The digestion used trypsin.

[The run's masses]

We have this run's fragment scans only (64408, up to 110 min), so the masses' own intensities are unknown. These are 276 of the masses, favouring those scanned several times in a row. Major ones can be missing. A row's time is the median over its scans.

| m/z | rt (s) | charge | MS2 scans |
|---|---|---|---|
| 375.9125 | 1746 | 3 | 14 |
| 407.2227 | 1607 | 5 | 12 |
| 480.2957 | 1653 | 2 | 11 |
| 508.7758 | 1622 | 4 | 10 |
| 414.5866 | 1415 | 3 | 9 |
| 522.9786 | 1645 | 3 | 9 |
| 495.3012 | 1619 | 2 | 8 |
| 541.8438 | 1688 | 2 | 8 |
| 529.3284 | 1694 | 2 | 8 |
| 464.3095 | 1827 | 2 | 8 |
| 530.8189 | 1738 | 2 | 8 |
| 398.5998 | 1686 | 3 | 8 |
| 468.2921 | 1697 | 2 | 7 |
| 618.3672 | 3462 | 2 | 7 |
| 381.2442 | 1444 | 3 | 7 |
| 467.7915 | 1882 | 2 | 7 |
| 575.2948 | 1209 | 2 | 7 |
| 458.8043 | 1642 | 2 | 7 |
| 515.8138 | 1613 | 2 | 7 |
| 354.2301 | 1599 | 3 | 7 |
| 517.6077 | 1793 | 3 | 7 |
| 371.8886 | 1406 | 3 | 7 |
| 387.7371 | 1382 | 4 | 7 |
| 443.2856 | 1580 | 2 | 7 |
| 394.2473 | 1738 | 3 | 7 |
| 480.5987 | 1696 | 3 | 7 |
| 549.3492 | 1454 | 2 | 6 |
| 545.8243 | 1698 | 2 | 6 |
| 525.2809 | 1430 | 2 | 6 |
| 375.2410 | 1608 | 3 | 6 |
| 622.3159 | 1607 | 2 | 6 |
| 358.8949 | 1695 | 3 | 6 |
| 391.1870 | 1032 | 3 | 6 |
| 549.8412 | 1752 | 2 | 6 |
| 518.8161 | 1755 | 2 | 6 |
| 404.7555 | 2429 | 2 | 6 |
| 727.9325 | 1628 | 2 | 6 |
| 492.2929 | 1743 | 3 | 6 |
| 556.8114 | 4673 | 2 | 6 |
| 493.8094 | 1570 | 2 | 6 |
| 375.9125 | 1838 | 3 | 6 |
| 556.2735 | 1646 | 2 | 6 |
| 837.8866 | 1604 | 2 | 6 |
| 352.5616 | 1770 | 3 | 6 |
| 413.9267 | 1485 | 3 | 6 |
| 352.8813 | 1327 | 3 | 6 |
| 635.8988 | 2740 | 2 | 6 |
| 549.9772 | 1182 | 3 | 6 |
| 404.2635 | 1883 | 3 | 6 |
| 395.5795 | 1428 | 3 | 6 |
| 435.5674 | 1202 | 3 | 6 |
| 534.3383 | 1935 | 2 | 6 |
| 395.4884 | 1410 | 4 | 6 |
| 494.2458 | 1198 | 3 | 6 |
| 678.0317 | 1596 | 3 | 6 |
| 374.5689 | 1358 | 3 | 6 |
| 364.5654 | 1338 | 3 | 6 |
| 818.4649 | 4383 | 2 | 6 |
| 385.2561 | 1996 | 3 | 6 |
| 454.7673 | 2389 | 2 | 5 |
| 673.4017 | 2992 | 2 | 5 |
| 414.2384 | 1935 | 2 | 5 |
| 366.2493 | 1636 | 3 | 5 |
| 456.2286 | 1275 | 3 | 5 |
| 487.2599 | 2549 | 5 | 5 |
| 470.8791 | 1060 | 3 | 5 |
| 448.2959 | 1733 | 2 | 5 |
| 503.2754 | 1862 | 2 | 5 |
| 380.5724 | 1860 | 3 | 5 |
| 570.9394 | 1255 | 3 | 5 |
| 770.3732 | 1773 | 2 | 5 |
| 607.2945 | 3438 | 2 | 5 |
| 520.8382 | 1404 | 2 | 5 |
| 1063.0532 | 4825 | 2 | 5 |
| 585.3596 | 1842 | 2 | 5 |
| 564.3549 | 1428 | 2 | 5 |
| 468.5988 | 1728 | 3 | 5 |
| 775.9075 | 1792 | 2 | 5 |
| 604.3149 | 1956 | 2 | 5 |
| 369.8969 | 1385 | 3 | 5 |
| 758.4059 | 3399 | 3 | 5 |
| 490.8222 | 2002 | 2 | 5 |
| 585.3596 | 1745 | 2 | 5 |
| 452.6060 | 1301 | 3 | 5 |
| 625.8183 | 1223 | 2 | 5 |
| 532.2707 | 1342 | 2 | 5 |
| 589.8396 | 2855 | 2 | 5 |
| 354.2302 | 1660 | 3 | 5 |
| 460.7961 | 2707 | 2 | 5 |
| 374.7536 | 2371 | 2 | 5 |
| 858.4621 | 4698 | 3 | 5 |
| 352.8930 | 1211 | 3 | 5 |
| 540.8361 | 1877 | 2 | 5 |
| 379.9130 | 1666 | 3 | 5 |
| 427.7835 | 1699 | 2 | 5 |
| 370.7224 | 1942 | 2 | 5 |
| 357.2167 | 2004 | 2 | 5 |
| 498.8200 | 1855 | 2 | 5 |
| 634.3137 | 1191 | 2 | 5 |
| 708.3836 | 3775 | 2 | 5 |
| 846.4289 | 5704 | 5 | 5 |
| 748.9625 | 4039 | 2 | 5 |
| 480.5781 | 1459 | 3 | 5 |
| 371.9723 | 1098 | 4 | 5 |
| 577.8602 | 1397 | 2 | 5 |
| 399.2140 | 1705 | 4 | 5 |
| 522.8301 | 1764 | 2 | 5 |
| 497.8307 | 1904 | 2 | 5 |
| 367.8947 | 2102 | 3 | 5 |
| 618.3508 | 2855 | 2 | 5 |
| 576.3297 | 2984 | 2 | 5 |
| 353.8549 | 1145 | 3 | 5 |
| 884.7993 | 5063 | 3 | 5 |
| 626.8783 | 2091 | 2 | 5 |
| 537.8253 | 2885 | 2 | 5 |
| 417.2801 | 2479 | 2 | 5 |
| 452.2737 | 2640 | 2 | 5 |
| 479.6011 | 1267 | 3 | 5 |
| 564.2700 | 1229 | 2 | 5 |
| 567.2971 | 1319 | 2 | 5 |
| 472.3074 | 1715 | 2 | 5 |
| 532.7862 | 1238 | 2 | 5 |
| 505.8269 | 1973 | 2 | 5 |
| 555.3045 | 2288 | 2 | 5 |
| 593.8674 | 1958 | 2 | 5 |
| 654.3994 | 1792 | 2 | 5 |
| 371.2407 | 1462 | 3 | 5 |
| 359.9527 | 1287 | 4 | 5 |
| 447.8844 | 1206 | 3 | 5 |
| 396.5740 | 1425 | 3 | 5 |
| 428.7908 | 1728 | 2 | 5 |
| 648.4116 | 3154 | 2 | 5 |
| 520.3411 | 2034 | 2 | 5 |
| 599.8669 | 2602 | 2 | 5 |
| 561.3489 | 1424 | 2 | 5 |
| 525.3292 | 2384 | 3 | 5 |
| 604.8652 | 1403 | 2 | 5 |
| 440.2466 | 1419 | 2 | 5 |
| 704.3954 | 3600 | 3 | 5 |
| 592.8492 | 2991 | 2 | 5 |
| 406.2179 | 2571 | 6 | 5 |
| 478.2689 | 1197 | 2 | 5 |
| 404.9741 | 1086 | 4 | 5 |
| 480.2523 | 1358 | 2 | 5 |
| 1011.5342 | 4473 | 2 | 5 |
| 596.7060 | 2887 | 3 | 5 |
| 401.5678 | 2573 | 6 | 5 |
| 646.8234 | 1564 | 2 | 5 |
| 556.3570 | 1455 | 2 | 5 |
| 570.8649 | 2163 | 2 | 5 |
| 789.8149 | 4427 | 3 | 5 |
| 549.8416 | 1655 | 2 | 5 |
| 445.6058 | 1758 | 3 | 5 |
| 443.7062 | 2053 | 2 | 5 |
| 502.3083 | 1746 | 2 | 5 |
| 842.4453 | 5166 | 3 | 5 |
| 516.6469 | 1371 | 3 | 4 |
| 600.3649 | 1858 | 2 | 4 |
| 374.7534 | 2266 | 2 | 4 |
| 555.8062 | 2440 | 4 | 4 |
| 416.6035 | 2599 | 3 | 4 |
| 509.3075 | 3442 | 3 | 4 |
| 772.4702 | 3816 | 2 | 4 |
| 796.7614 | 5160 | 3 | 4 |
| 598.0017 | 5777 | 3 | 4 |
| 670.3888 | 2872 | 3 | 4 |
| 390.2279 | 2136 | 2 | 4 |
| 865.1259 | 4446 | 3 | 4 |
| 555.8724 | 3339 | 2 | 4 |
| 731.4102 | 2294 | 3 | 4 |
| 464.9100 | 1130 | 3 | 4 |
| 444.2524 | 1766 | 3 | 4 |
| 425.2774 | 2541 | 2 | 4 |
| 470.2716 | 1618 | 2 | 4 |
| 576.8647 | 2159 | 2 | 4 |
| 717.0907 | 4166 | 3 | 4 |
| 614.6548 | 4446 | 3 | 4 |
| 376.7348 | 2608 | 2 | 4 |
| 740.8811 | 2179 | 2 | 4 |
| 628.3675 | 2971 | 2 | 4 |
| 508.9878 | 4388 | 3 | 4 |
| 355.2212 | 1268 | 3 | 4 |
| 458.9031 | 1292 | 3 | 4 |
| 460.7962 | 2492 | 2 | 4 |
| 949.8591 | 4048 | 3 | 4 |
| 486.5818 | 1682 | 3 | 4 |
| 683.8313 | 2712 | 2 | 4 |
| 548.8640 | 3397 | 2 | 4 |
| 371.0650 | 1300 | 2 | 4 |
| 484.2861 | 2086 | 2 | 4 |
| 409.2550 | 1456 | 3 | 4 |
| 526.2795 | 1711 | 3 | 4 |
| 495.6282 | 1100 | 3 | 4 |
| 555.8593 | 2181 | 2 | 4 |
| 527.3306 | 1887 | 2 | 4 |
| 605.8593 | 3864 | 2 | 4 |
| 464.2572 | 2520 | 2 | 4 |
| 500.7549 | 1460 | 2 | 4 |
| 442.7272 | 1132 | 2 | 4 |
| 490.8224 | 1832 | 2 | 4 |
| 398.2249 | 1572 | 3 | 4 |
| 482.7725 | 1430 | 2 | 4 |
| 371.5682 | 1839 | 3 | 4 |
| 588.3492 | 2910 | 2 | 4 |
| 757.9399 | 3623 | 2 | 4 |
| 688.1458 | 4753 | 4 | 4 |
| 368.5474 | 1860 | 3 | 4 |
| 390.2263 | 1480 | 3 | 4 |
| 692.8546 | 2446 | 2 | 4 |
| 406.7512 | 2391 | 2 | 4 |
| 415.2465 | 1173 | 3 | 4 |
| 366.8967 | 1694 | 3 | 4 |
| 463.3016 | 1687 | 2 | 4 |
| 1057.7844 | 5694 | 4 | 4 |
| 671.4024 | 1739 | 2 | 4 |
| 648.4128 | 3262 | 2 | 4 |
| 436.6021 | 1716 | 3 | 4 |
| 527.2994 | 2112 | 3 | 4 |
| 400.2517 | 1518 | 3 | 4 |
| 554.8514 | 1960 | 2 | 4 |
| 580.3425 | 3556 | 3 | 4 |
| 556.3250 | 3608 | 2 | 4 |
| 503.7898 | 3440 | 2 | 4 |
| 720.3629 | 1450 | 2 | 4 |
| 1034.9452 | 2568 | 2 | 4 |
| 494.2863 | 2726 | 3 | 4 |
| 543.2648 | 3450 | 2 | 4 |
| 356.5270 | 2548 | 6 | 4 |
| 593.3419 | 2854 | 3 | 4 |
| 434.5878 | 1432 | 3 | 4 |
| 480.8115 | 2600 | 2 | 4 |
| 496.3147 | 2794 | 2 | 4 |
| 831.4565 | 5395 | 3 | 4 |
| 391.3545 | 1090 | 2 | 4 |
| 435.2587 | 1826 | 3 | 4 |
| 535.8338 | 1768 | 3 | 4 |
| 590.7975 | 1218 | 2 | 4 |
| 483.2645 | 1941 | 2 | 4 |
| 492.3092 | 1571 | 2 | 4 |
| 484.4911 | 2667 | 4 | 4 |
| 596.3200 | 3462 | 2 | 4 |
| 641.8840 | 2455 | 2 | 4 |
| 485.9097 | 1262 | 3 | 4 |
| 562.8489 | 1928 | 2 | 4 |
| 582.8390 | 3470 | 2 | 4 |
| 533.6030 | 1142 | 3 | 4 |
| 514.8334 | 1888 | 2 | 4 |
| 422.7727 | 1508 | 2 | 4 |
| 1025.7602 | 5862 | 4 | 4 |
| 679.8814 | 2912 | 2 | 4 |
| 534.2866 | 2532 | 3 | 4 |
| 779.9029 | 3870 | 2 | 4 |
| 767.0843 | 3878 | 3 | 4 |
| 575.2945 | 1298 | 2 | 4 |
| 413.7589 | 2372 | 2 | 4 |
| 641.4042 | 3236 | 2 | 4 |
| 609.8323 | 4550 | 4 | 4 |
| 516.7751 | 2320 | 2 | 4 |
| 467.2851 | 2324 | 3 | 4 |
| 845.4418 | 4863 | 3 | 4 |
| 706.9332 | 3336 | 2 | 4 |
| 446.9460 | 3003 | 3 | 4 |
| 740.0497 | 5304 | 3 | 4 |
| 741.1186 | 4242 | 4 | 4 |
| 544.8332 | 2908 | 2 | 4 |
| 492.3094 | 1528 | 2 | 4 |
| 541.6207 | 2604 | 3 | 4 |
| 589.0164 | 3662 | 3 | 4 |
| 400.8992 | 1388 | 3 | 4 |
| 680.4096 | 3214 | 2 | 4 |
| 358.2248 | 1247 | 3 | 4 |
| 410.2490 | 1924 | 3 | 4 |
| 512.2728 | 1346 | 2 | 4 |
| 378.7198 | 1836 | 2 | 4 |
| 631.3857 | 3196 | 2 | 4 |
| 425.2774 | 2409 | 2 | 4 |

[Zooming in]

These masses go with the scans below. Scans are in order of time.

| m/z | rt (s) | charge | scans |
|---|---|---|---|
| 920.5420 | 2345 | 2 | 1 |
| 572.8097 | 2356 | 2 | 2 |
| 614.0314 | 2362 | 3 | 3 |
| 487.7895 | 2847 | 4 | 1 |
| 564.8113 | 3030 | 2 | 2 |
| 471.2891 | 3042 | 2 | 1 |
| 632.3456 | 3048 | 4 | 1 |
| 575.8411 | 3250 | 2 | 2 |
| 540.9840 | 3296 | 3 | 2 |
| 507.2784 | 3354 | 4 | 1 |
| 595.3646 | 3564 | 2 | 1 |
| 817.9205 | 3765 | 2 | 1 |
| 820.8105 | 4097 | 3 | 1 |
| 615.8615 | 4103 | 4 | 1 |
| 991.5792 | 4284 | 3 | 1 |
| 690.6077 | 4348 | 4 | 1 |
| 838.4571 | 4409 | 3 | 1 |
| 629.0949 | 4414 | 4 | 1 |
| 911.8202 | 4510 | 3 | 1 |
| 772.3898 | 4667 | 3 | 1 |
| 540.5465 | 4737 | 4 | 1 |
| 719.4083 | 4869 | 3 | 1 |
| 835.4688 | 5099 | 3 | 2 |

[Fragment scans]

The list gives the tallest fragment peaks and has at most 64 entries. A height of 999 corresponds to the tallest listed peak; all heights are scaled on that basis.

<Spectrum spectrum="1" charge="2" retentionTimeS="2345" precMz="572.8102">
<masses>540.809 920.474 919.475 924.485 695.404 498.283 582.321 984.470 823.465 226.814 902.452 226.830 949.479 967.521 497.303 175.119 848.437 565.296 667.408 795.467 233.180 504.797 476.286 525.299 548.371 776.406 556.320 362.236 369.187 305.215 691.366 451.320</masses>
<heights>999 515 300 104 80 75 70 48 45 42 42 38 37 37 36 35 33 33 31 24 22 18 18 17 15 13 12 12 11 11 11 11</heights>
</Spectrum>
Annotated peaks: 175.119 (y1 +R) | 362.236 (b1 +[TMTpro]-G) | 525.299 (b2 +Y) | 582.321 (b3 +G) | 695.404 (b4 +L) | 823.465 (b5 +Q) | 556.320 (y5-CH4SO) | 497.303 (a2) | 667.408 (a4) | 795.467 (a5) | 540.809 (precursor-CH4SO++) | 305.215 (intact tag)
Call: [TMTpro]-GYGLQM[Oxidation]R - strong

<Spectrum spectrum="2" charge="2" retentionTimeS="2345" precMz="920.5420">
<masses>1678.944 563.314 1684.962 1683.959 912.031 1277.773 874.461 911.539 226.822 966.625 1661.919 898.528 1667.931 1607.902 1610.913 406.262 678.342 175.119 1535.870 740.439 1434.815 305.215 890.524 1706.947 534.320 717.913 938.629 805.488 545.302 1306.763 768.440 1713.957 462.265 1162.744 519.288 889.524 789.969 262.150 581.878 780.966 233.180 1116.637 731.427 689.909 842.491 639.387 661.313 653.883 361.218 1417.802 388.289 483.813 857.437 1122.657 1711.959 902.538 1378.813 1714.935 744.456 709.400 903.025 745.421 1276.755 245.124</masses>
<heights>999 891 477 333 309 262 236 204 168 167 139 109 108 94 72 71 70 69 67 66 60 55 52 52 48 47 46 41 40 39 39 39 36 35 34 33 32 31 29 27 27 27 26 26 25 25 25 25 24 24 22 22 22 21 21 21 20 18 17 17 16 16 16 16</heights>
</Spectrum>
Annotated peaks: 175.119 (y1 +R) | 262.150 (y2 +S) | 361.218 (y3 +V) | 462.265 (y4 +T) | 563.314 (y5 +T) | 678.342 (y6 +D) | 874.461 (y8 +PV) | 1306.763 (y9 +K[TMTpro]) | 653.883 (y9++) | 1434.815 (y10 +Q) | 717.913 (y10++) | 406.262 (b1 +[TMTpro]-T) | 534.320 (b2 +Q) | 966.625 (b3 +K[TMTpro]) | 1162.744 (b5 +PV) | 581.878 (b5++) | 1277.773 (b6 +D) | 639.387 (b6++) | 1378.813 (b7 +T) | 689.909 (b7++) | 740.439 (b8++ +T) | 789.969 (b9++ +V) | 245.124 (y2-NH3) | 545.302 (y5-H2O) | 661.313 (y6-NH3) | 857.437 (y8-NH3) | 1417.802 (y10-NH3) | 709.400 (y10-NH3++) | 731.427 (b8-H2O++) | 780.966 (b9-H2O++) | 938.629 (a3) | 911.539 (precursor-H2O++) | 912.031 (precursor-NH3++) | 744.456 (int K[TMTpro]PVD) | 305.215 (intact tag)
Call: [TMTpro]-TQK[TMTpro]PVDTTVSR - very strong

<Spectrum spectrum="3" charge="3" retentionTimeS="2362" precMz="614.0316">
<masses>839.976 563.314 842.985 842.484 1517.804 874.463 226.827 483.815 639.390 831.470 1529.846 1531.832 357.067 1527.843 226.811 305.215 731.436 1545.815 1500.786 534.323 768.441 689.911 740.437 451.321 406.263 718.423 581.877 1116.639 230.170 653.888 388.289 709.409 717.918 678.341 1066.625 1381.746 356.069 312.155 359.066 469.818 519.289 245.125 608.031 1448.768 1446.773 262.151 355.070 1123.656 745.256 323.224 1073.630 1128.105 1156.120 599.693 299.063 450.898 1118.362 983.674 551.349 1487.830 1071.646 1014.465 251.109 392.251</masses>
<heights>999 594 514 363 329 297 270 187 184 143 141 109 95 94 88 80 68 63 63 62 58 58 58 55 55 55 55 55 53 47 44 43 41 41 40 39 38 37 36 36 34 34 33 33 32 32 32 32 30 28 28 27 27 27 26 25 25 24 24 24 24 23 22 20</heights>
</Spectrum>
The same neutral mass as scan 2, in a different charge state and at about the same time. Shared peaks include scan 2's b7++, b8++, y2, y5, y6, y8, y9++ and y10++.
Annotated peaks: 262.151 (y2 +SR) | 563.314 (y5 +TTV) | 678.341 (y6 +D) | 874.463 (y8 +PV) | 653.888 (y9++ +K[TMTpro]) | 717.918 (y10++ +Q) | 406.263 (b1 +[TMTpro]-T) | 534.323 (b2 +Q) | 483.815 (b3++ +K[TMTpro]) | 581.877 (b5++ +PV) | 639.390 (b6++ +D) | 689.911 (b7++ +T) | 740.437 (b8++ +T) | 245.125 (y2-NH3) | 709.409 (y10-NH3++) | 731.436 (b8-H2O++) | 608.031 (precursor-H2O+++) | 312.155 (int PVD) | 305.215 (intact tag) | 718.423 (y10++ isotope)
Call: [TMTpro]-TQK[TMTpro]PVDTTVSR - very strong

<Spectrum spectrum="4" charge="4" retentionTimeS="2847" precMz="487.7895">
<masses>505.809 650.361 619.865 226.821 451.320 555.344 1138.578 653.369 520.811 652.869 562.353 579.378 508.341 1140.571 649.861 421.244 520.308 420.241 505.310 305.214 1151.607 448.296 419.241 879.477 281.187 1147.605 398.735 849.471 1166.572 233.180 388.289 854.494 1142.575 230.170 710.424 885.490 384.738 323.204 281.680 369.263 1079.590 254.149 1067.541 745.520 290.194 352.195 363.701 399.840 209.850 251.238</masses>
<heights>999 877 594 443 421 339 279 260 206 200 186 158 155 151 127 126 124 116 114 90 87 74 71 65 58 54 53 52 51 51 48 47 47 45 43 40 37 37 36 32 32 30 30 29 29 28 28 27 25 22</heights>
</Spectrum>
Annotated peaks: 451.320 (y1 +K[TMTpro]) | 579.378 (y2 +Q) | 290.194 (y2++) | 710.424 (y3 +M) | 369.263 (b1++ +[TMTpro]-K[TMTpro]) | 448.296 (b3++ +SA) | 505.809 (b4++ +D) | 555.344 (b5++ +V) | 619.865 (b6++ +E) | 562.353 (y2-NH3) | 281.680 (y2-NH3++) | 305.214 (intact tag)
Call: [TMTpro]-K[TMTpro]SADVEMQK[TMTpro] - very strong

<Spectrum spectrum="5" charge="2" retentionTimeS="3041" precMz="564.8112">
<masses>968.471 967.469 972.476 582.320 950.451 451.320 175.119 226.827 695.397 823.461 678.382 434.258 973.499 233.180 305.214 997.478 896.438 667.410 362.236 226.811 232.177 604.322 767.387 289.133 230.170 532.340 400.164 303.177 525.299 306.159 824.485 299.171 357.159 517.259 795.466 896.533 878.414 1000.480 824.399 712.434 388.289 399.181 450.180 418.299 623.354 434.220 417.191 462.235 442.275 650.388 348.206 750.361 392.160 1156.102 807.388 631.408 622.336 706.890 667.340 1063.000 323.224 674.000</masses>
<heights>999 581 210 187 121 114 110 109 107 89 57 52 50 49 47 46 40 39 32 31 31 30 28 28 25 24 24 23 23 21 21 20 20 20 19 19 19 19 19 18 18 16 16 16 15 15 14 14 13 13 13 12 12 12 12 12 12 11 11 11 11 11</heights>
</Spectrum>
Compared with scan 1, the neutral mass is about 16.00 Da lighter. The peaks in common include that scan's b1, b2, b3, b4, b5 and y1.
Annotated peaks: 175.119 (y1 +R) | 306.159 (y2 +M) | 434.220 (y3 +Q) | 604.322 (y5 +GL) | 767.387 (y6 +Y) | 362.236 (b1 +[TMTpro]-G) | 525.299 (b2 +Y) | 582.320 (b3 +G) | 695.397 (b4 +L) | 823.461 (b5 +Q) | 289.133 (y2-NH3) | 417.191 (y3-NH3) | 750.361 (y6-NH3) | 667.410 (a4) | 795.466 (a5) | 305.214 (intact tag)
Call: [TMTpro]-GYGLQMR - very strong

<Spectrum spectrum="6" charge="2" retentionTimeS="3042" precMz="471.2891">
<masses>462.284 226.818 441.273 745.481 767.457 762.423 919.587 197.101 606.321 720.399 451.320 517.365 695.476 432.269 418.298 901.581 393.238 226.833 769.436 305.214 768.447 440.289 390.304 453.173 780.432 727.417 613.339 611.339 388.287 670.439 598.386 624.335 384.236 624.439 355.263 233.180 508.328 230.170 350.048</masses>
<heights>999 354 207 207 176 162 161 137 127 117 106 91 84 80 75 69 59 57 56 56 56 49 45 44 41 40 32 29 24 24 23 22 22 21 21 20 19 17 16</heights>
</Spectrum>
Annotated peaks: no ion series assigned
Call: no reliable match

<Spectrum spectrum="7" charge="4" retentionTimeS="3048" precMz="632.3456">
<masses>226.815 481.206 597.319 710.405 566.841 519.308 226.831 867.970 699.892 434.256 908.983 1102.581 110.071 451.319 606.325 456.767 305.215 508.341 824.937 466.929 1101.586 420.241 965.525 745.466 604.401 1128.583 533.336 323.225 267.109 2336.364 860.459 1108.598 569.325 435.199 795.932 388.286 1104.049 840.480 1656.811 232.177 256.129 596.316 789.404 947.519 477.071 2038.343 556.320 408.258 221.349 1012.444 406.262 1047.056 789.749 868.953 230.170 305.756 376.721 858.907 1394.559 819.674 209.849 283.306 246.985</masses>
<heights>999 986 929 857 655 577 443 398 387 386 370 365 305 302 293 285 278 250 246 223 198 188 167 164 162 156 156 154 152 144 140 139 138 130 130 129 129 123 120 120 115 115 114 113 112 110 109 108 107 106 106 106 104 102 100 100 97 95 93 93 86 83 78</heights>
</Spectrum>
Annotated peaks: 556.320 (y5) | 566.841 (y8++ +GSK[TMTpro]) | 699.892 (y10++ +HE) | 466.929 (y10+++) | 824.937 (y12++ +SY) | 860.459 (y13++ +A) | 908.983 (y14++ +P) | 606.325 (y14+++) | 1047.056 (y16++ +YL) | 434.256 (b1 +[TMTpro]-E) | 597.319 (b2 +Y) | 710.405 (b3 +L) | 965.525 (b6 +PAS) | 1128.583 (b7 +Y) | 947.519 (b6-H2O) | 406.262 (a1) | 569.325 (a2) | 256.129 (int PAS) | 110.071 (Imm-H) | 305.215 (intact tag)
Call: [TMTpro]-EYLPASYHEGSK[TMTpro]NPVAR - very strong

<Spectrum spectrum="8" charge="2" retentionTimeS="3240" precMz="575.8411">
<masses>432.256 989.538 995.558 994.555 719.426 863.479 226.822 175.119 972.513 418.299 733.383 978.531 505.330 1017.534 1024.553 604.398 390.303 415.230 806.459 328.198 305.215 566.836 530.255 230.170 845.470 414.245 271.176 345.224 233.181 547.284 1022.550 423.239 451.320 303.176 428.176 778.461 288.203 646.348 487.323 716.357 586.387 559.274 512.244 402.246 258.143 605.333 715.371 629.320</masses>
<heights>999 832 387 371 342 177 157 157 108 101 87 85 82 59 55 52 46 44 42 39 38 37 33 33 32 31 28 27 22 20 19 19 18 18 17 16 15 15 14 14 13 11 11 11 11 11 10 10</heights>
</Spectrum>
Annotated peaks: 175.119 (y1 +R) | 288.203 (y2 +L) | 345.224 (y3 +G) | 432.256 (y4 +S) | 547.284 (y5 +D) | 646.348 (y6 +V) | 733.383 (y7 +S) | 418.299 (b1 +[TMTpro]-L) | 505.330 (b2 +S) | 604.398 (b3 +V) | 719.426 (b4 +D) | 806.459 (b5 +S) | 863.479 (b6 +G) | 271.176 (y2-NH3) | 328.198 (y3-NH3) | 414.245 (y4-H2O) | 415.230 (y4-NH3) | 530.255 (y5-NH3) | 629.320 (y6-NH3) | 715.371 (y7-H2O) | 716.357 (y7-NH3) | 487.323 (b2-H2O) | 586.387 (b3-H2O) | 845.470 (b6-H2O) | 390.303 (a1) | 778.461 (a5) | 566.836 (precursor-H2O++) | 258.143 (int SGL) | 305.215 (intact tag)
Call: [TMTpro]-LSVDSGLR - very strong

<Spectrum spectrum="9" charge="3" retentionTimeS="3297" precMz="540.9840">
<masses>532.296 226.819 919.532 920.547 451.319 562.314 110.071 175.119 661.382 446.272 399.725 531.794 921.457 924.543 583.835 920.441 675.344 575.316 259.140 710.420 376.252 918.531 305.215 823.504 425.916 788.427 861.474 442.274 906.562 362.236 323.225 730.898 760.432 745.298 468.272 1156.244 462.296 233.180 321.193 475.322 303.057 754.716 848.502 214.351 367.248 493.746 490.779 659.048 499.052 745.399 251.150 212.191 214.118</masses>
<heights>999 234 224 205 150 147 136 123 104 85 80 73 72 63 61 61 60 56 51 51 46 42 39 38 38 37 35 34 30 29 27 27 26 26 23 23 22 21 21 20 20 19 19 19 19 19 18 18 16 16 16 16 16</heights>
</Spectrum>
Annotated peaks: 451.319 (y1 +K[TMTpro]) | 710.420 (y3 +C[Carbamidomethyl]V) | 823.504 (y4 +L) | 376.252 (b1 +[TMTpro]-A) | 562.314 (b3 +AD) | 661.382 (b4 +V) | 399.725 (b5++ +H) | 110.071 (Imm-H) | 305.215 (intact tag)
Call: [TMTpro]-AADVHLC[Carbamidomethyl]VK[TMTpro] - very strong

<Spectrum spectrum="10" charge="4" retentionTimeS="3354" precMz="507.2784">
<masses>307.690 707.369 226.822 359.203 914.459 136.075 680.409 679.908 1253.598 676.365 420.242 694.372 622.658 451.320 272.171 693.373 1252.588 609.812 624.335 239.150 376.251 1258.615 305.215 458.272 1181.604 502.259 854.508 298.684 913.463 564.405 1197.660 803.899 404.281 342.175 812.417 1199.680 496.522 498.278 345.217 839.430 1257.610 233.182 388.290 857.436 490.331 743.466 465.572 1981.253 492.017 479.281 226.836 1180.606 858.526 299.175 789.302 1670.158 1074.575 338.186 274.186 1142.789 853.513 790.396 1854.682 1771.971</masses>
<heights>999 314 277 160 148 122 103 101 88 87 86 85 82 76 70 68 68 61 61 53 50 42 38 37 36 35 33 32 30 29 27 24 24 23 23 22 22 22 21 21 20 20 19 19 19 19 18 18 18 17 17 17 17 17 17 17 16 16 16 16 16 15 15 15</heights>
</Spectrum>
Annotated peaks: no ion series assigned
Call: none found

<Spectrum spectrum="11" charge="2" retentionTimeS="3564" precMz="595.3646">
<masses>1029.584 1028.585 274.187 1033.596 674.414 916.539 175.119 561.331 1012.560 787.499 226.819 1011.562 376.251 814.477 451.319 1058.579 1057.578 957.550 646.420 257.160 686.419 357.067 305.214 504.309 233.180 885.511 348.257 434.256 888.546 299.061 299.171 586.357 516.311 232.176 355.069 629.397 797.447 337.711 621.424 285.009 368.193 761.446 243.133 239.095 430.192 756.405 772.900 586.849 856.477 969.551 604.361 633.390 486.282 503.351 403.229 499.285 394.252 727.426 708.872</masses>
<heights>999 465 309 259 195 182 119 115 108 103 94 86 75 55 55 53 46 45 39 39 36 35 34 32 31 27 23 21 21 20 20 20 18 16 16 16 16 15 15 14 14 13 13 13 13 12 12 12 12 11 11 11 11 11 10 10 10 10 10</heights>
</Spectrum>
Annotated peaks: 175.119 (y1 +R) | 274.187 (y2 +V) | 403.229 (y3 +E) | 516.311 (y4 +L) | 629.397 (y5 +L) | 686.419 (y6 +G) | 814.477 (y7 +Q) | 376.251 (b1 +[TMTpro]-A) | 504.309 (b2 +Q) | 561.331 (b3 +G) | 674.414 (b4 +L) | 787.499 (b5 +L) | 916.539 (b6 +E) | 257.160 (y2-NH3) | 499.285 (y4-NH3) | 797.447 (y7-NH3) | 348.257 (a1) | 646.420 (a4) | 888.546 (a6) | 586.357 (precursor-H2O++) | 586.849 (precursor-NH3++) | 299.171 (int QGL) | 305.214 (intact tag)
Call: [TMTpro]-AQGLLEVR - very strong

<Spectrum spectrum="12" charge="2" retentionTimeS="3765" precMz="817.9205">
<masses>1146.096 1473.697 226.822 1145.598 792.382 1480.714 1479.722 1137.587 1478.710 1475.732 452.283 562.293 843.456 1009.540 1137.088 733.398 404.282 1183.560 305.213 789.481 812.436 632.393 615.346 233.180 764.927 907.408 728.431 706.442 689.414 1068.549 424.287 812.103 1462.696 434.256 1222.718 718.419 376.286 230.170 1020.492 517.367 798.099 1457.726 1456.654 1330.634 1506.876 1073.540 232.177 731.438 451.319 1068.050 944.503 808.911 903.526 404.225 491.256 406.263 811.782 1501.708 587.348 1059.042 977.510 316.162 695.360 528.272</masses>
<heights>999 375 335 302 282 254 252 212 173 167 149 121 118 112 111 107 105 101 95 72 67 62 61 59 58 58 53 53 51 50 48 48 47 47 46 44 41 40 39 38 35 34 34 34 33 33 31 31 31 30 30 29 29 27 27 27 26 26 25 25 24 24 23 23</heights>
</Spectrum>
Annotated peaks: 404.225 (y3 +QTR) | 491.256 (y4 +S) | 562.293 (y5 +A) | 792.382 (y7 +TE) | 907.408 (y8 +D) | 1020.492 (y9 +L) | 1183.560 (y10 +Y) | 452.283 (b1 +[TMTpro]-F) | 615.346 (b2 +Y) | 728.431 (b3 +L) | 843.456 (b4 +D) | 944.503 (b5 +T) | 1073.540 (b6 +E) | 424.287 (a1) | 587.348 (a2) | 808.911 (precursor-H2O++) | 305.213 (intact tag)
Call: [TMTpro]-FYLDTEASQTR - very strong

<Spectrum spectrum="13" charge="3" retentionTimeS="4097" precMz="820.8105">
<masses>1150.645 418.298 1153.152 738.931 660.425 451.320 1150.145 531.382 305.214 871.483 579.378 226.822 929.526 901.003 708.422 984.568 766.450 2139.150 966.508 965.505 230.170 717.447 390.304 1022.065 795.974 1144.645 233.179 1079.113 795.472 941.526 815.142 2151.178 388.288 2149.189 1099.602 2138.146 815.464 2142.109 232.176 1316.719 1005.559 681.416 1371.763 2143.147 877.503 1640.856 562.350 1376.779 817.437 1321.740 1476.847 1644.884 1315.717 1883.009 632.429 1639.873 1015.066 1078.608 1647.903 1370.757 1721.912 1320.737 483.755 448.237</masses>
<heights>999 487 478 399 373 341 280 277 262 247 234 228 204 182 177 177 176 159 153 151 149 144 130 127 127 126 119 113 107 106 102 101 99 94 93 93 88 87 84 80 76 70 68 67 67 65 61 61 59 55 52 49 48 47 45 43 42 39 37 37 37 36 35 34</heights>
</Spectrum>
Annotated peaks: 451.320 (y1 +K[TMTpro]) | 579.378 (y2 +Q) | 708.422 (y3 +E) | 871.483 (y4 +Y) | 984.568 (y5 +I) | 1099.602 (y6 +D) | 766.450 (y7++ +K[TMTpro]) | 901.003 (y10++ +GPD) | 1022.065 (y12++ +LE) | 418.298 (b1 +[TMTpro]-L) | 531.382 (b2 +L) | 660.425 (b3 +E) | 717.447 (b4 +G) | 929.526 (b6 +PD) | 681.416 (b7++ +K[TMTpro]) | 1476.847 (b8 +D) | 738.931 (b8++) | 795.472 (b9++ +I) | 941.526 (b11++ +YE) | 1005.559 (b12++ +Q) | 562.350 (y2-NH3) | 390.304 (a1) | 632.429 (a3) | 815.142 (precursor-NH3+++) | 305.214 (intact tag) | 795.974 (b9++ isotope)
Call: [TMTpro]-LLEGPDK[TMTpro]DIYEQK[TMTpro] - very strong

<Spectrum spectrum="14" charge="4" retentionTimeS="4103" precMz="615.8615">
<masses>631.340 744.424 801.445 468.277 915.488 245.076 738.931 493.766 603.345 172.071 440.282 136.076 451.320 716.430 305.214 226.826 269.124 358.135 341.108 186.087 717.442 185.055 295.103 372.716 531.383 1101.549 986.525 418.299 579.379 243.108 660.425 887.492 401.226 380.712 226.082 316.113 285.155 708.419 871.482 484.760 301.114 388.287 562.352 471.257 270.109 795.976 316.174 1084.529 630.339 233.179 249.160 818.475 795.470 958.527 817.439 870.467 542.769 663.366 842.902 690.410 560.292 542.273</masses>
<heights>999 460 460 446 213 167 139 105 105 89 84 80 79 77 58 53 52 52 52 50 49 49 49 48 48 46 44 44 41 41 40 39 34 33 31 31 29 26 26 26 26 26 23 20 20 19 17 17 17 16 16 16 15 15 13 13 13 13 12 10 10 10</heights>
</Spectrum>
Same neutral mass as scan 13, in a different charge state and at about the same time. Recurring here: that scan's b3, b4, b8++, b9++, y1, y2, y3 and y4.
Annotated peaks: 451.320 (y1 +K[TMTpro]) | 579.379 (y2 +Q) | 708.419 (y3 +E) | 871.482 (y4 +Y) | 418.299 (b1 +[TMTpro]-L) | 531.383 (b2 +L) | 660.425 (b3 +E) | 717.442 (b4 +G) | 738.931 (b8++) | 795.470 (b9++ +I) | 562.352 (y2-NH3) | 690.410 (y3-H2O) | 136.076 (Imm-Y) | 305.214 (intact tag) | 795.976 (b9++ isotope)
Call: [TMTpro]-LLEGPDK[TMTpro]DIYEQK[TMTpro] - strong

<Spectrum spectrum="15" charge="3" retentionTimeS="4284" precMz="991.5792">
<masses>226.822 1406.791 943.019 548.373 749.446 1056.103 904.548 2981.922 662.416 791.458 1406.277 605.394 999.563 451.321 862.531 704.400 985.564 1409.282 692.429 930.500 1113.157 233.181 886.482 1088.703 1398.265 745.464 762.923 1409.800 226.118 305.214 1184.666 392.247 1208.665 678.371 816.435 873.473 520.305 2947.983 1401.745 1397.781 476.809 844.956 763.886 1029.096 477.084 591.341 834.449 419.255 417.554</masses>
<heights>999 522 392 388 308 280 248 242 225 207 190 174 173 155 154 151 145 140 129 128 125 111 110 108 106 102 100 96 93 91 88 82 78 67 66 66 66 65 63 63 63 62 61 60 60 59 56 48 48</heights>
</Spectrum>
Annotated peaks: 451.321 (y1 +K[TMTpro]) | 605.394 (y3 +PG) | 662.416 (y4 +G) | 749.446 (y5 +S) | 862.531 (y6 +I) | 1088.703 (y8 +LL) | 1029.096 (y13++) | 704.400 (b3 +[TMTpro]-RQD) | 1208.665 (b7) | 943.019 (b10++ +K[TMTpro]ED) | 999.563 (b11++ +L) | 1056.103 (b12++ +L) | 1184.666 (b15++ +ISG) | 305.214 (intact tag)
Call: [TMTpro]-RQDLVYEK[TMTpro]EDLLISGPGK[TMTpro] - very strong

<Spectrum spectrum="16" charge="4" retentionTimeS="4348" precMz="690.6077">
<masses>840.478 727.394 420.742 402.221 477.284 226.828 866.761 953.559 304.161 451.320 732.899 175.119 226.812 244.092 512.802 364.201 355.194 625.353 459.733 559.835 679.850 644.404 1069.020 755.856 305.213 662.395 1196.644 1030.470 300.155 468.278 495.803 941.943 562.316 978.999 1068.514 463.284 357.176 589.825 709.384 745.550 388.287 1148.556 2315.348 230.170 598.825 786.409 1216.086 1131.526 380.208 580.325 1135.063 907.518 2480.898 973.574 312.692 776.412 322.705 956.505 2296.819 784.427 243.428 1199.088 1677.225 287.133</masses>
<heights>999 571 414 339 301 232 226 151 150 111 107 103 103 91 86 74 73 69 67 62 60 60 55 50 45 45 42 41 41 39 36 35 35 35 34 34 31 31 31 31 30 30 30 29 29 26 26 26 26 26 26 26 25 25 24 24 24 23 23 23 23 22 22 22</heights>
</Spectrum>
Annotated peaks: 175.119 (y1 +R) | 304.161 (y2 +E) | 402.221 (y6++) | 459.733 (y7++ +D) | 1148.556 (y9 +TE) | 755.856 (y12++ +TNF) | 941.943 (y15++ +LQM) | 1068.514 (y18++ +GPV) | 468.278 (b1 +[TMTpro]-Y) | 312.692 (b2++ +R) | 495.803 (b6++) | 559.835 (b7++ +Q) | 625.353 (b8++ +M) | 732.899 (b10++ +TN) | 978.999 (b14++) | 776.412 (b17+++ +TLR) | 287.133 (y2-NH3) | 786.409 (y6-NH3) | 1030.470 (y8-NH3) | 1131.526 (y9-NH3) | 973.574 (b6-NH3) | 305.213 (intact tag) | 1069.020 (y18++ isotope)
Call: [TMTpro]-YRGPVLQMTNFTEDTLREER - very strong

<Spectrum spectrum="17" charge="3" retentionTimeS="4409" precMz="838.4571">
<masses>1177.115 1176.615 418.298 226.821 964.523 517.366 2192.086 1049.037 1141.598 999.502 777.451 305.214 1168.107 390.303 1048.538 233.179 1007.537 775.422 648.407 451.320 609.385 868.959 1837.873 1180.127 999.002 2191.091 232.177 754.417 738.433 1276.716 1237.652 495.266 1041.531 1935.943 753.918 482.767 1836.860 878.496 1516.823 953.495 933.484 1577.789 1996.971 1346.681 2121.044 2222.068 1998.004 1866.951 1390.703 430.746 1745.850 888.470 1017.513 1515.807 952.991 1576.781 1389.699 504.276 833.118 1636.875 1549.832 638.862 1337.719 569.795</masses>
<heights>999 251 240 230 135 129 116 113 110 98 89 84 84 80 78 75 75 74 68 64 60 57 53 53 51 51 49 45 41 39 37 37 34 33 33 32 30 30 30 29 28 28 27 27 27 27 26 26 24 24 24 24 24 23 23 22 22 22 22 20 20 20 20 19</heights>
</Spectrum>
Annotated peaks: 451.320 (y1 +K[TMTpro]) | 609.385 (y3 +GT) | 738.433 (y4 +E) | 964.523 (y6 +PE) | 482.767 (y6++) | 1276.716 (y9 +VGR) | 638.862 (y9++) | 753.918 (y11++ +MV) | 868.959 (y13++ +TE) | 933.484 (y14++ +E) | 999.002 (y15++ +M) | 1048.538 (y16++ +V) | 418.298 (b1 +[TMTpro]-L) | 517.366 (b2 +V) | 648.407 (b3 +M) | 777.451 (b4 +E) | 878.496 (b5 +T) | 1007.537 (b6 +E) | 1237.652 (b8 +MV) | 1549.832 (b11 +VGR) | 775.422 (b11++) | 888.470 (b13++ +PE) | 952.991 (b14++ +E) | 390.303 (a1) | 305.214 (intact tag) | 754.417 (y11++ isotope) | 953.495 (b14++ isotope) | 999.502 (y15++ isotope) | 1049.037 (y16++ isotope)
Call: [TMTpro]-LVMETEMVVGRPEEGTK[TMTpro] - very strong

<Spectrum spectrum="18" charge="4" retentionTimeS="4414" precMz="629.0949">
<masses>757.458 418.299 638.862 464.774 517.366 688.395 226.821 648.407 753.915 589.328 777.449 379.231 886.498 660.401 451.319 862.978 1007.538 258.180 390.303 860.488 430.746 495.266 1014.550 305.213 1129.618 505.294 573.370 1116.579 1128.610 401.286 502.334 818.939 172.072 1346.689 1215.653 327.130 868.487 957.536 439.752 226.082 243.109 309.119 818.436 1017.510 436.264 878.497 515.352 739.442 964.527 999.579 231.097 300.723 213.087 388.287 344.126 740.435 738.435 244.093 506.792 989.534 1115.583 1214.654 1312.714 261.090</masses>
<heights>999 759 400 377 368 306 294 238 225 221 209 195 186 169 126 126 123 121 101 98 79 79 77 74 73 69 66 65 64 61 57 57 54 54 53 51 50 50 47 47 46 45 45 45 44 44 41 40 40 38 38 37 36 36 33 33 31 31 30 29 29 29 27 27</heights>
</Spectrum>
Same neutral mass as scan 17, in a different charge state and at about the same time. The peaks in common include scan 17's b4, b5, b6, y1, y4, y6, y9++ and y11++.
Annotated peaks: 451.319 (y1 +K[TMTpro]) | 738.435 (y4 +EGT) | 964.527 (y6 +PE) | 589.328 (y8++ +GR) | 638.862 (y9++ +V) | 688.395 (y10++ +V) | 753.915 (y11++ +M) | 818.436 (y12++ +E) | 418.299 (b1 +[TMTpro]-L) | 517.366 (b2 +V) | 648.407 (b3 +M) | 777.449 (b4 +E) | 878.497 (b5 +T) | 1007.538 (b6 +E) | 860.488 (b5-H2O) | 989.534 (b6-H2O) | 390.303 (a1) | 213.087 (int ET-H2O) | 231.097 (int ET) | 261.090 (int ME) | 305.213 (intact tag) | 818.939 (y12++ isotope)
Call: [TMTpro]-LVMETEMVVGRPEEGTK[TMTpro] - very strong
Probable co-eluting peptide: [TMTpro]-LPIENGAEPSATLIR [z=3] - 401.286 (y3) | 502.334 (y4) | 515.352 (b2) | 573.370 (y5) | 660.401 (y6) | 757.458 (y7) | 886.498 (y8) | 957.536 (y9) | 999.579 (b7) | 1014.550 (y10)

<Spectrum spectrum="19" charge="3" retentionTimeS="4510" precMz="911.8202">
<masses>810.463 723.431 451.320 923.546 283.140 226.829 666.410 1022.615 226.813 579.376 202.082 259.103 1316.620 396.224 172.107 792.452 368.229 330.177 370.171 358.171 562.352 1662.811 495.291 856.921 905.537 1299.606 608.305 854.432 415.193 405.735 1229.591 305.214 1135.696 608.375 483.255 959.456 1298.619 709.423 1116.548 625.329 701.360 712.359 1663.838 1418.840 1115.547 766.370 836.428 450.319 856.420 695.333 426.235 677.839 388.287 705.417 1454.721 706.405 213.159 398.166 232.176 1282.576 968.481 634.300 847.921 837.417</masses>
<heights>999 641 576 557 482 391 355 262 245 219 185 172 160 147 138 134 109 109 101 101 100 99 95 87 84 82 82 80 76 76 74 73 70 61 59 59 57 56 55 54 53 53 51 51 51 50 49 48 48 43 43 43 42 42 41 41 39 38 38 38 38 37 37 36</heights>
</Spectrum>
Annotated peaks: 451.320 (y1 +K[TMTpro]) | 579.376 (y2 +Q) | 666.410 (y3 +S) | 723.431 (y4 +G) | 810.463 (y5 +S) | 405.735 (y5++) | 923.546 (y6 +I) | 1022.615 (y7 +V) | 1135.696 (y8 +I) | 709.423 (y11++ +PGQ) | 202.082 (b2 +NS) | 259.103 (b3 +G) | 358.171 (b4 +V) | 415.193 (b5 +G) | 625.329 (b7 +PL) | 712.359 (b8 +S) | 854.432 (b10 +AA) | 968.481 (b11 +N) | 1115.547 (b12 +F) | 1229.591 (b13 +N) | 1316.620 (b14 +S) | 562.352 (y2-NH3) | 705.417 (y4-H2O) | 706.405 (y4-NH3) | 792.452 (y5-H2O) | 905.537 (y6-H2O) | 398.166 (b5-NH3) | 608.305 (b7-NH3) | 695.333 (b8-NH3) | 766.370 (b9-NH3) | 836.428 (b10-H2O) | 1298.619 (b14-H2O) | 1299.606 (b14-NH3) | 330.177 (a4) | 213.159 (int IV) | 283.140 (int PGQ) | 370.171 (int SPGQ) | 396.224 (int PGQI) | 495.291 (int PGQIV) | 608.375 (int PGQIVI) | 305.214 (intact tag) | 1116.548 (b12 isotope)
Call: NSGVGPLSAANFNSPGQIVISGSQK[TMTpro] - very strong

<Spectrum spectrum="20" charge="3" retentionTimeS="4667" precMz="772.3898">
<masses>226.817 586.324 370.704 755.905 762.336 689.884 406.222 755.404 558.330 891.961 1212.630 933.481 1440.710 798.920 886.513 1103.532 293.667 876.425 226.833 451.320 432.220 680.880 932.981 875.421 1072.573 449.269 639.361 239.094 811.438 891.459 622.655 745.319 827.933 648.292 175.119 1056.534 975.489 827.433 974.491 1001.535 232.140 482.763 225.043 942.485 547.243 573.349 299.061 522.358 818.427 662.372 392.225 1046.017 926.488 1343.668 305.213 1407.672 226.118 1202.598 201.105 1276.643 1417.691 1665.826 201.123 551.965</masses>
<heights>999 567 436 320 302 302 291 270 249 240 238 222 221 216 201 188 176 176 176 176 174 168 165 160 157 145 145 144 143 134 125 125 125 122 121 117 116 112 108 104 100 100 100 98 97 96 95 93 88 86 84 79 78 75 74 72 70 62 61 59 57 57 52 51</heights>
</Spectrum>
Annotated peaks: 175.119 (y1 +R) | 573.349 (y4 +VLW) | 886.513 (y7 +IAE) | 1001.535 (y8 +D) | 1072.573 (y9 +A) | 1276.643 (y11 +GM[Oxidation]) | 1407.672 (y12 +M) | 449.269 (b2 +[TMTpro]-SG) | 586.324 (b3 +H) | 293.667 (b3++) | 370.704 (b5++ +PG) | 811.438 (b6 +A) | 406.222 (b6++) | 1212.630 (y11-CH4SO) | 1343.668 (y12-CH4SO) | 558.330 (a3) | 226.118 (int PGA) | 305.213 (intact tag)
Call: [TMTpro]-SGHPGAPMGM[Oxidation]ADIAEVLWR - strong / [TMTpro]-SGHPGAPM[Oxidation]GMADIAEVLWR - very weak
The peaks do not settle the modification site.
Probable co-eluting peptide: [TMTpro]-AYRPGDVLTTMSGQTVEVLNTDAEGR [z=4] - 232.140 (y2) | 432.220 (y4) | 547.243 (y5) | 648.292 (y6) | 762.336 (y7) | 875.421 (y8) | 974.491 (y9) | 1103.532 (y10) | 1202.598 (y11)

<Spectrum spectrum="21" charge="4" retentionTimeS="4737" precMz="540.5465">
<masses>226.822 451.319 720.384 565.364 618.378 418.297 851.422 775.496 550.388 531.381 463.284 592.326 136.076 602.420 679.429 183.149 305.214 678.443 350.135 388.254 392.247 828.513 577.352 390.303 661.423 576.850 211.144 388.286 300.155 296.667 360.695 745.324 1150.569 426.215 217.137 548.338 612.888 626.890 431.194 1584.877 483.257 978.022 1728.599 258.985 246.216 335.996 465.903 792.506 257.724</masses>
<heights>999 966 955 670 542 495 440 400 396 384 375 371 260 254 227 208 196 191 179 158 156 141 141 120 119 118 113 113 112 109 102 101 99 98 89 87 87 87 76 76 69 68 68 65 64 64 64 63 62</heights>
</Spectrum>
Annotated peaks: 451.319 (y1 +K[TMTpro]) | 565.364 (y2 +N) | 678.443 (y3 +L) | 775.496 (y4 +P) | 388.254 (y4++) | 392.247 (b1 +[TMTpro]-S) | 463.284 (b2 +A) | 592.326 (b3 +E) | 720.384 (b4 +Q) | 851.422 (b5 +M) | 1150.569 (b8 +LAD) | 548.338 (y2-NH3) | 661.423 (y3-NH3) | 183.149 (int PL-CO) | 211.144 (int PL) | 300.155 (int LAD) | 350.135 (int ADY) | 431.194 (int MLAD) | 136.076 (Imm-Y) | 305.214 (intact tag)
Call: [TMTpro]-SAEQMLADYAPLNK[TMTpro] - very strong

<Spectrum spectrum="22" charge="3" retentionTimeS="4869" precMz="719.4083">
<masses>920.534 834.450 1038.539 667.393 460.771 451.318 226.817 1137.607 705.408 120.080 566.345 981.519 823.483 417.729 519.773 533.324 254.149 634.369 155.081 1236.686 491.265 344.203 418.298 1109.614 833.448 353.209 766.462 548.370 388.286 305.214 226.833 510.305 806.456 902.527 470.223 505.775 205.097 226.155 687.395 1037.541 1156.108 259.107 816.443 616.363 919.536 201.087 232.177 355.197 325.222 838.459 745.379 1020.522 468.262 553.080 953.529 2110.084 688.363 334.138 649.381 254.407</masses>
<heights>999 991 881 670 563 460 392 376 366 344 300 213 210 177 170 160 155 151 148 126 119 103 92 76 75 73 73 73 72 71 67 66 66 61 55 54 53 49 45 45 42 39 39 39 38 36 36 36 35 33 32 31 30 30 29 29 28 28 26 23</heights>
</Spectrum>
Annotated peaks: 451.318 (y1 +K[TMTpro]) | 566.345 (y2 +D) | 667.393 (y3 +T) | 766.462 (y4 +V) | 823.483 (y5 +G) | 920.534 (y6 +P) | 460.771 (y6++) | 510.305 (y7++ +V) | 418.298 (b1 +[TMTpro]-L) | 533.324 (b2 +D) | 634.369 (b3 +T) | 705.408 (b4 +A) | 834.450 (b5 +E) | 981.519 (b6 +F) | 1038.539 (b7 +G) | 1137.607 (b8 +V) | 1236.686 (b9 +V) | 649.381 (y3-H2O) | 806.456 (y5-NH3) | 902.527 (y6-H2O) | 616.363 (b3-H2O) | 687.395 (b4-H2O) | 816.443 (b5-H2O) | 1020.522 (b7-H2O) | 953.529 (a6) | 1109.614 (a8) | 155.081 (int PG) | 201.087 (int AE) | 205.097 (int FG) | 254.149 (int VPG) | 334.138 (int EFG) | 355.197 (int PGVT) | 470.223 (int PGVTD) | 120.080 (Imm-F) | 305.214 (intact tag)
Call: [TMTpro]-LDTAEFGVVPGVTDK[TMTpro] - very strong

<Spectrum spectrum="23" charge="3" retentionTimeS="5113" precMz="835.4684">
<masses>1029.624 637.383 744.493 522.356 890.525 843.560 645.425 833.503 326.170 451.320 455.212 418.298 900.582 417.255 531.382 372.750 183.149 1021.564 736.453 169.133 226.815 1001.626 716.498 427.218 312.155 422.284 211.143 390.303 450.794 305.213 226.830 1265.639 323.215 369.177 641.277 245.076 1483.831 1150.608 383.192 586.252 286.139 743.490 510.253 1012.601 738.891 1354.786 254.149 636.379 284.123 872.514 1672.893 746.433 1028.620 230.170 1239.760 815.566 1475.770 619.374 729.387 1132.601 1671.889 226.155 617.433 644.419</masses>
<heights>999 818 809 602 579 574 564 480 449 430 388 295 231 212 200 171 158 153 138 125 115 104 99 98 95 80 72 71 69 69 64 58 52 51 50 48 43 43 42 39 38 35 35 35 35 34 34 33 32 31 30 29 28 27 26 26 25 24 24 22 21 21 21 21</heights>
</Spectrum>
Annotated peaks: 451.320 (y1 +K[TMTpro]) | 522.356 (y2 +A) | 637.383 (y3 +N[Deamidated]) | 736.453 (y4 +V) | 833.503 (y5 +P) | 417.255 (y5++) | 890.525 (y6 +G) | 1021.564 (y7 +M) | 1150.608 (y8 +E) | 1265.639 (y9 +D) | 1475.770 (y11 +PI) | 418.298 (b1 +[TMTpro]-I) | 531.382 (b2 +I) | 645.425 (b3 +N) | 744.493 (b4 +V) | 843.560 (b5 +V) | 900.582 (b6 +G) | 1029.624 (b7 +E) | 1239.760 (b9 +PI) | 1354.786 (b10 +D) | 1483.831 (b11 +E) | 1671.889 (b13 +MG) | 619.374 (y3-H2O) | 1132.601 (y8-H2O) | 729.387 (y11-H2O++) | 1012.601 (b7-NH3) | 390.303 (a1) | 617.433 (a3) | 716.498 (a4) | 815.566 (a5) | 1001.626 (a7) | 183.149 (int PI-CO) | 211.143 (int PI) | 245.076 (int DE) | 254.149 (int GPV) | 284.123 (int GEP) | 286.139 (int VGE) | 312.155 (int PVN[Deamidated]) | 326.170 (int PID) | 369.177 (int GPVN[Deamidated]) | 383.192 (int VGEP) | 455.212 (int EPID) | 586.252 (int PIDEM) | 305.213 (intact tag) | 1672.893 (b13 isotope)
Call: [TMTpro]-IINVVGEPIDEMGPVN[Deamidated]AK[TMTpro] - very strong

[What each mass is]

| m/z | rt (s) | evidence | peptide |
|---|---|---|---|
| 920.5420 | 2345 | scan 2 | [TMTpro]-TQK[TMTpro]PVDTTVSR |
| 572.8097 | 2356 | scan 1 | [TMTpro]-GYGLQM[Oxidation]R |
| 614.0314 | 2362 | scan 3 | [TMTpro]-TQK[TMTpro]PVDTTVSR |
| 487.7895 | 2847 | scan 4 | [TMTpro]-K[TMTpro]SADVEMQK[TMTpro] |
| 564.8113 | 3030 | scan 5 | [TMTpro]-GYGLQMR |
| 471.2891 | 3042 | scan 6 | unlabelled |
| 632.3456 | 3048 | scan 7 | [TMTpro]-EYLPASYHEGSK[TMTpro]NPVAR |
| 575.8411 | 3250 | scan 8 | [TMTpro]-LSVDSGLR |
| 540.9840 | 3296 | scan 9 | [TMTpro]-AADVHLC[Carbamidomethyl]VK[TMTpro] |
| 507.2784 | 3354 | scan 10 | unlabelled |
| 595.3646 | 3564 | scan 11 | [TMTpro]-AQGLLEVR |
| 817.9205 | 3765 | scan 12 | [TMTpro]-FYLDTEASQTR |
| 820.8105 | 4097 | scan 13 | [TMTpro]-LLEGPDK[TMTpro]DIYEQK[TMTpro] |
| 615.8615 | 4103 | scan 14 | [TMTpro]-LLEGPDK[TMTpro]DIYEQK[TMTpro] |
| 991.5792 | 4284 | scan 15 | [TMTpro]-RQDLVYEK[TMTpro]EDLLISGPGK[TMTpro] |
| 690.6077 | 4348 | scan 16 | [TMTpro]-YRGPVLQMTNFTEDTLREER |
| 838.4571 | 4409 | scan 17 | [TMTpro]-LVMETEMVVGRPEEGTK[TMTpro] |
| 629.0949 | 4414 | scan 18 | [TMTpro]-LVMETEMVVGRPEEGTK[TMTpro] |
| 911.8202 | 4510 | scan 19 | NSGVGPLSAANFNSPGQIVISGSQK[TMTpro] |
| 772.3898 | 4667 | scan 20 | [TMTpro]-SGHPGAPMGM[Oxidation]ADIAEVLWR (site uncertain) |
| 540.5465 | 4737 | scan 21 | [TMTpro]-SAEQMLADYAPLNK[TMTpro] |
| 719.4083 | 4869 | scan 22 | [TMTpro]-LDTAEFGVVPGVTDK[TMTpro] |
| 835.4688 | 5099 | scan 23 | [TMTpro]-IINVVGEPIDEMGPVN[Deamidated]AK[TMTpro] |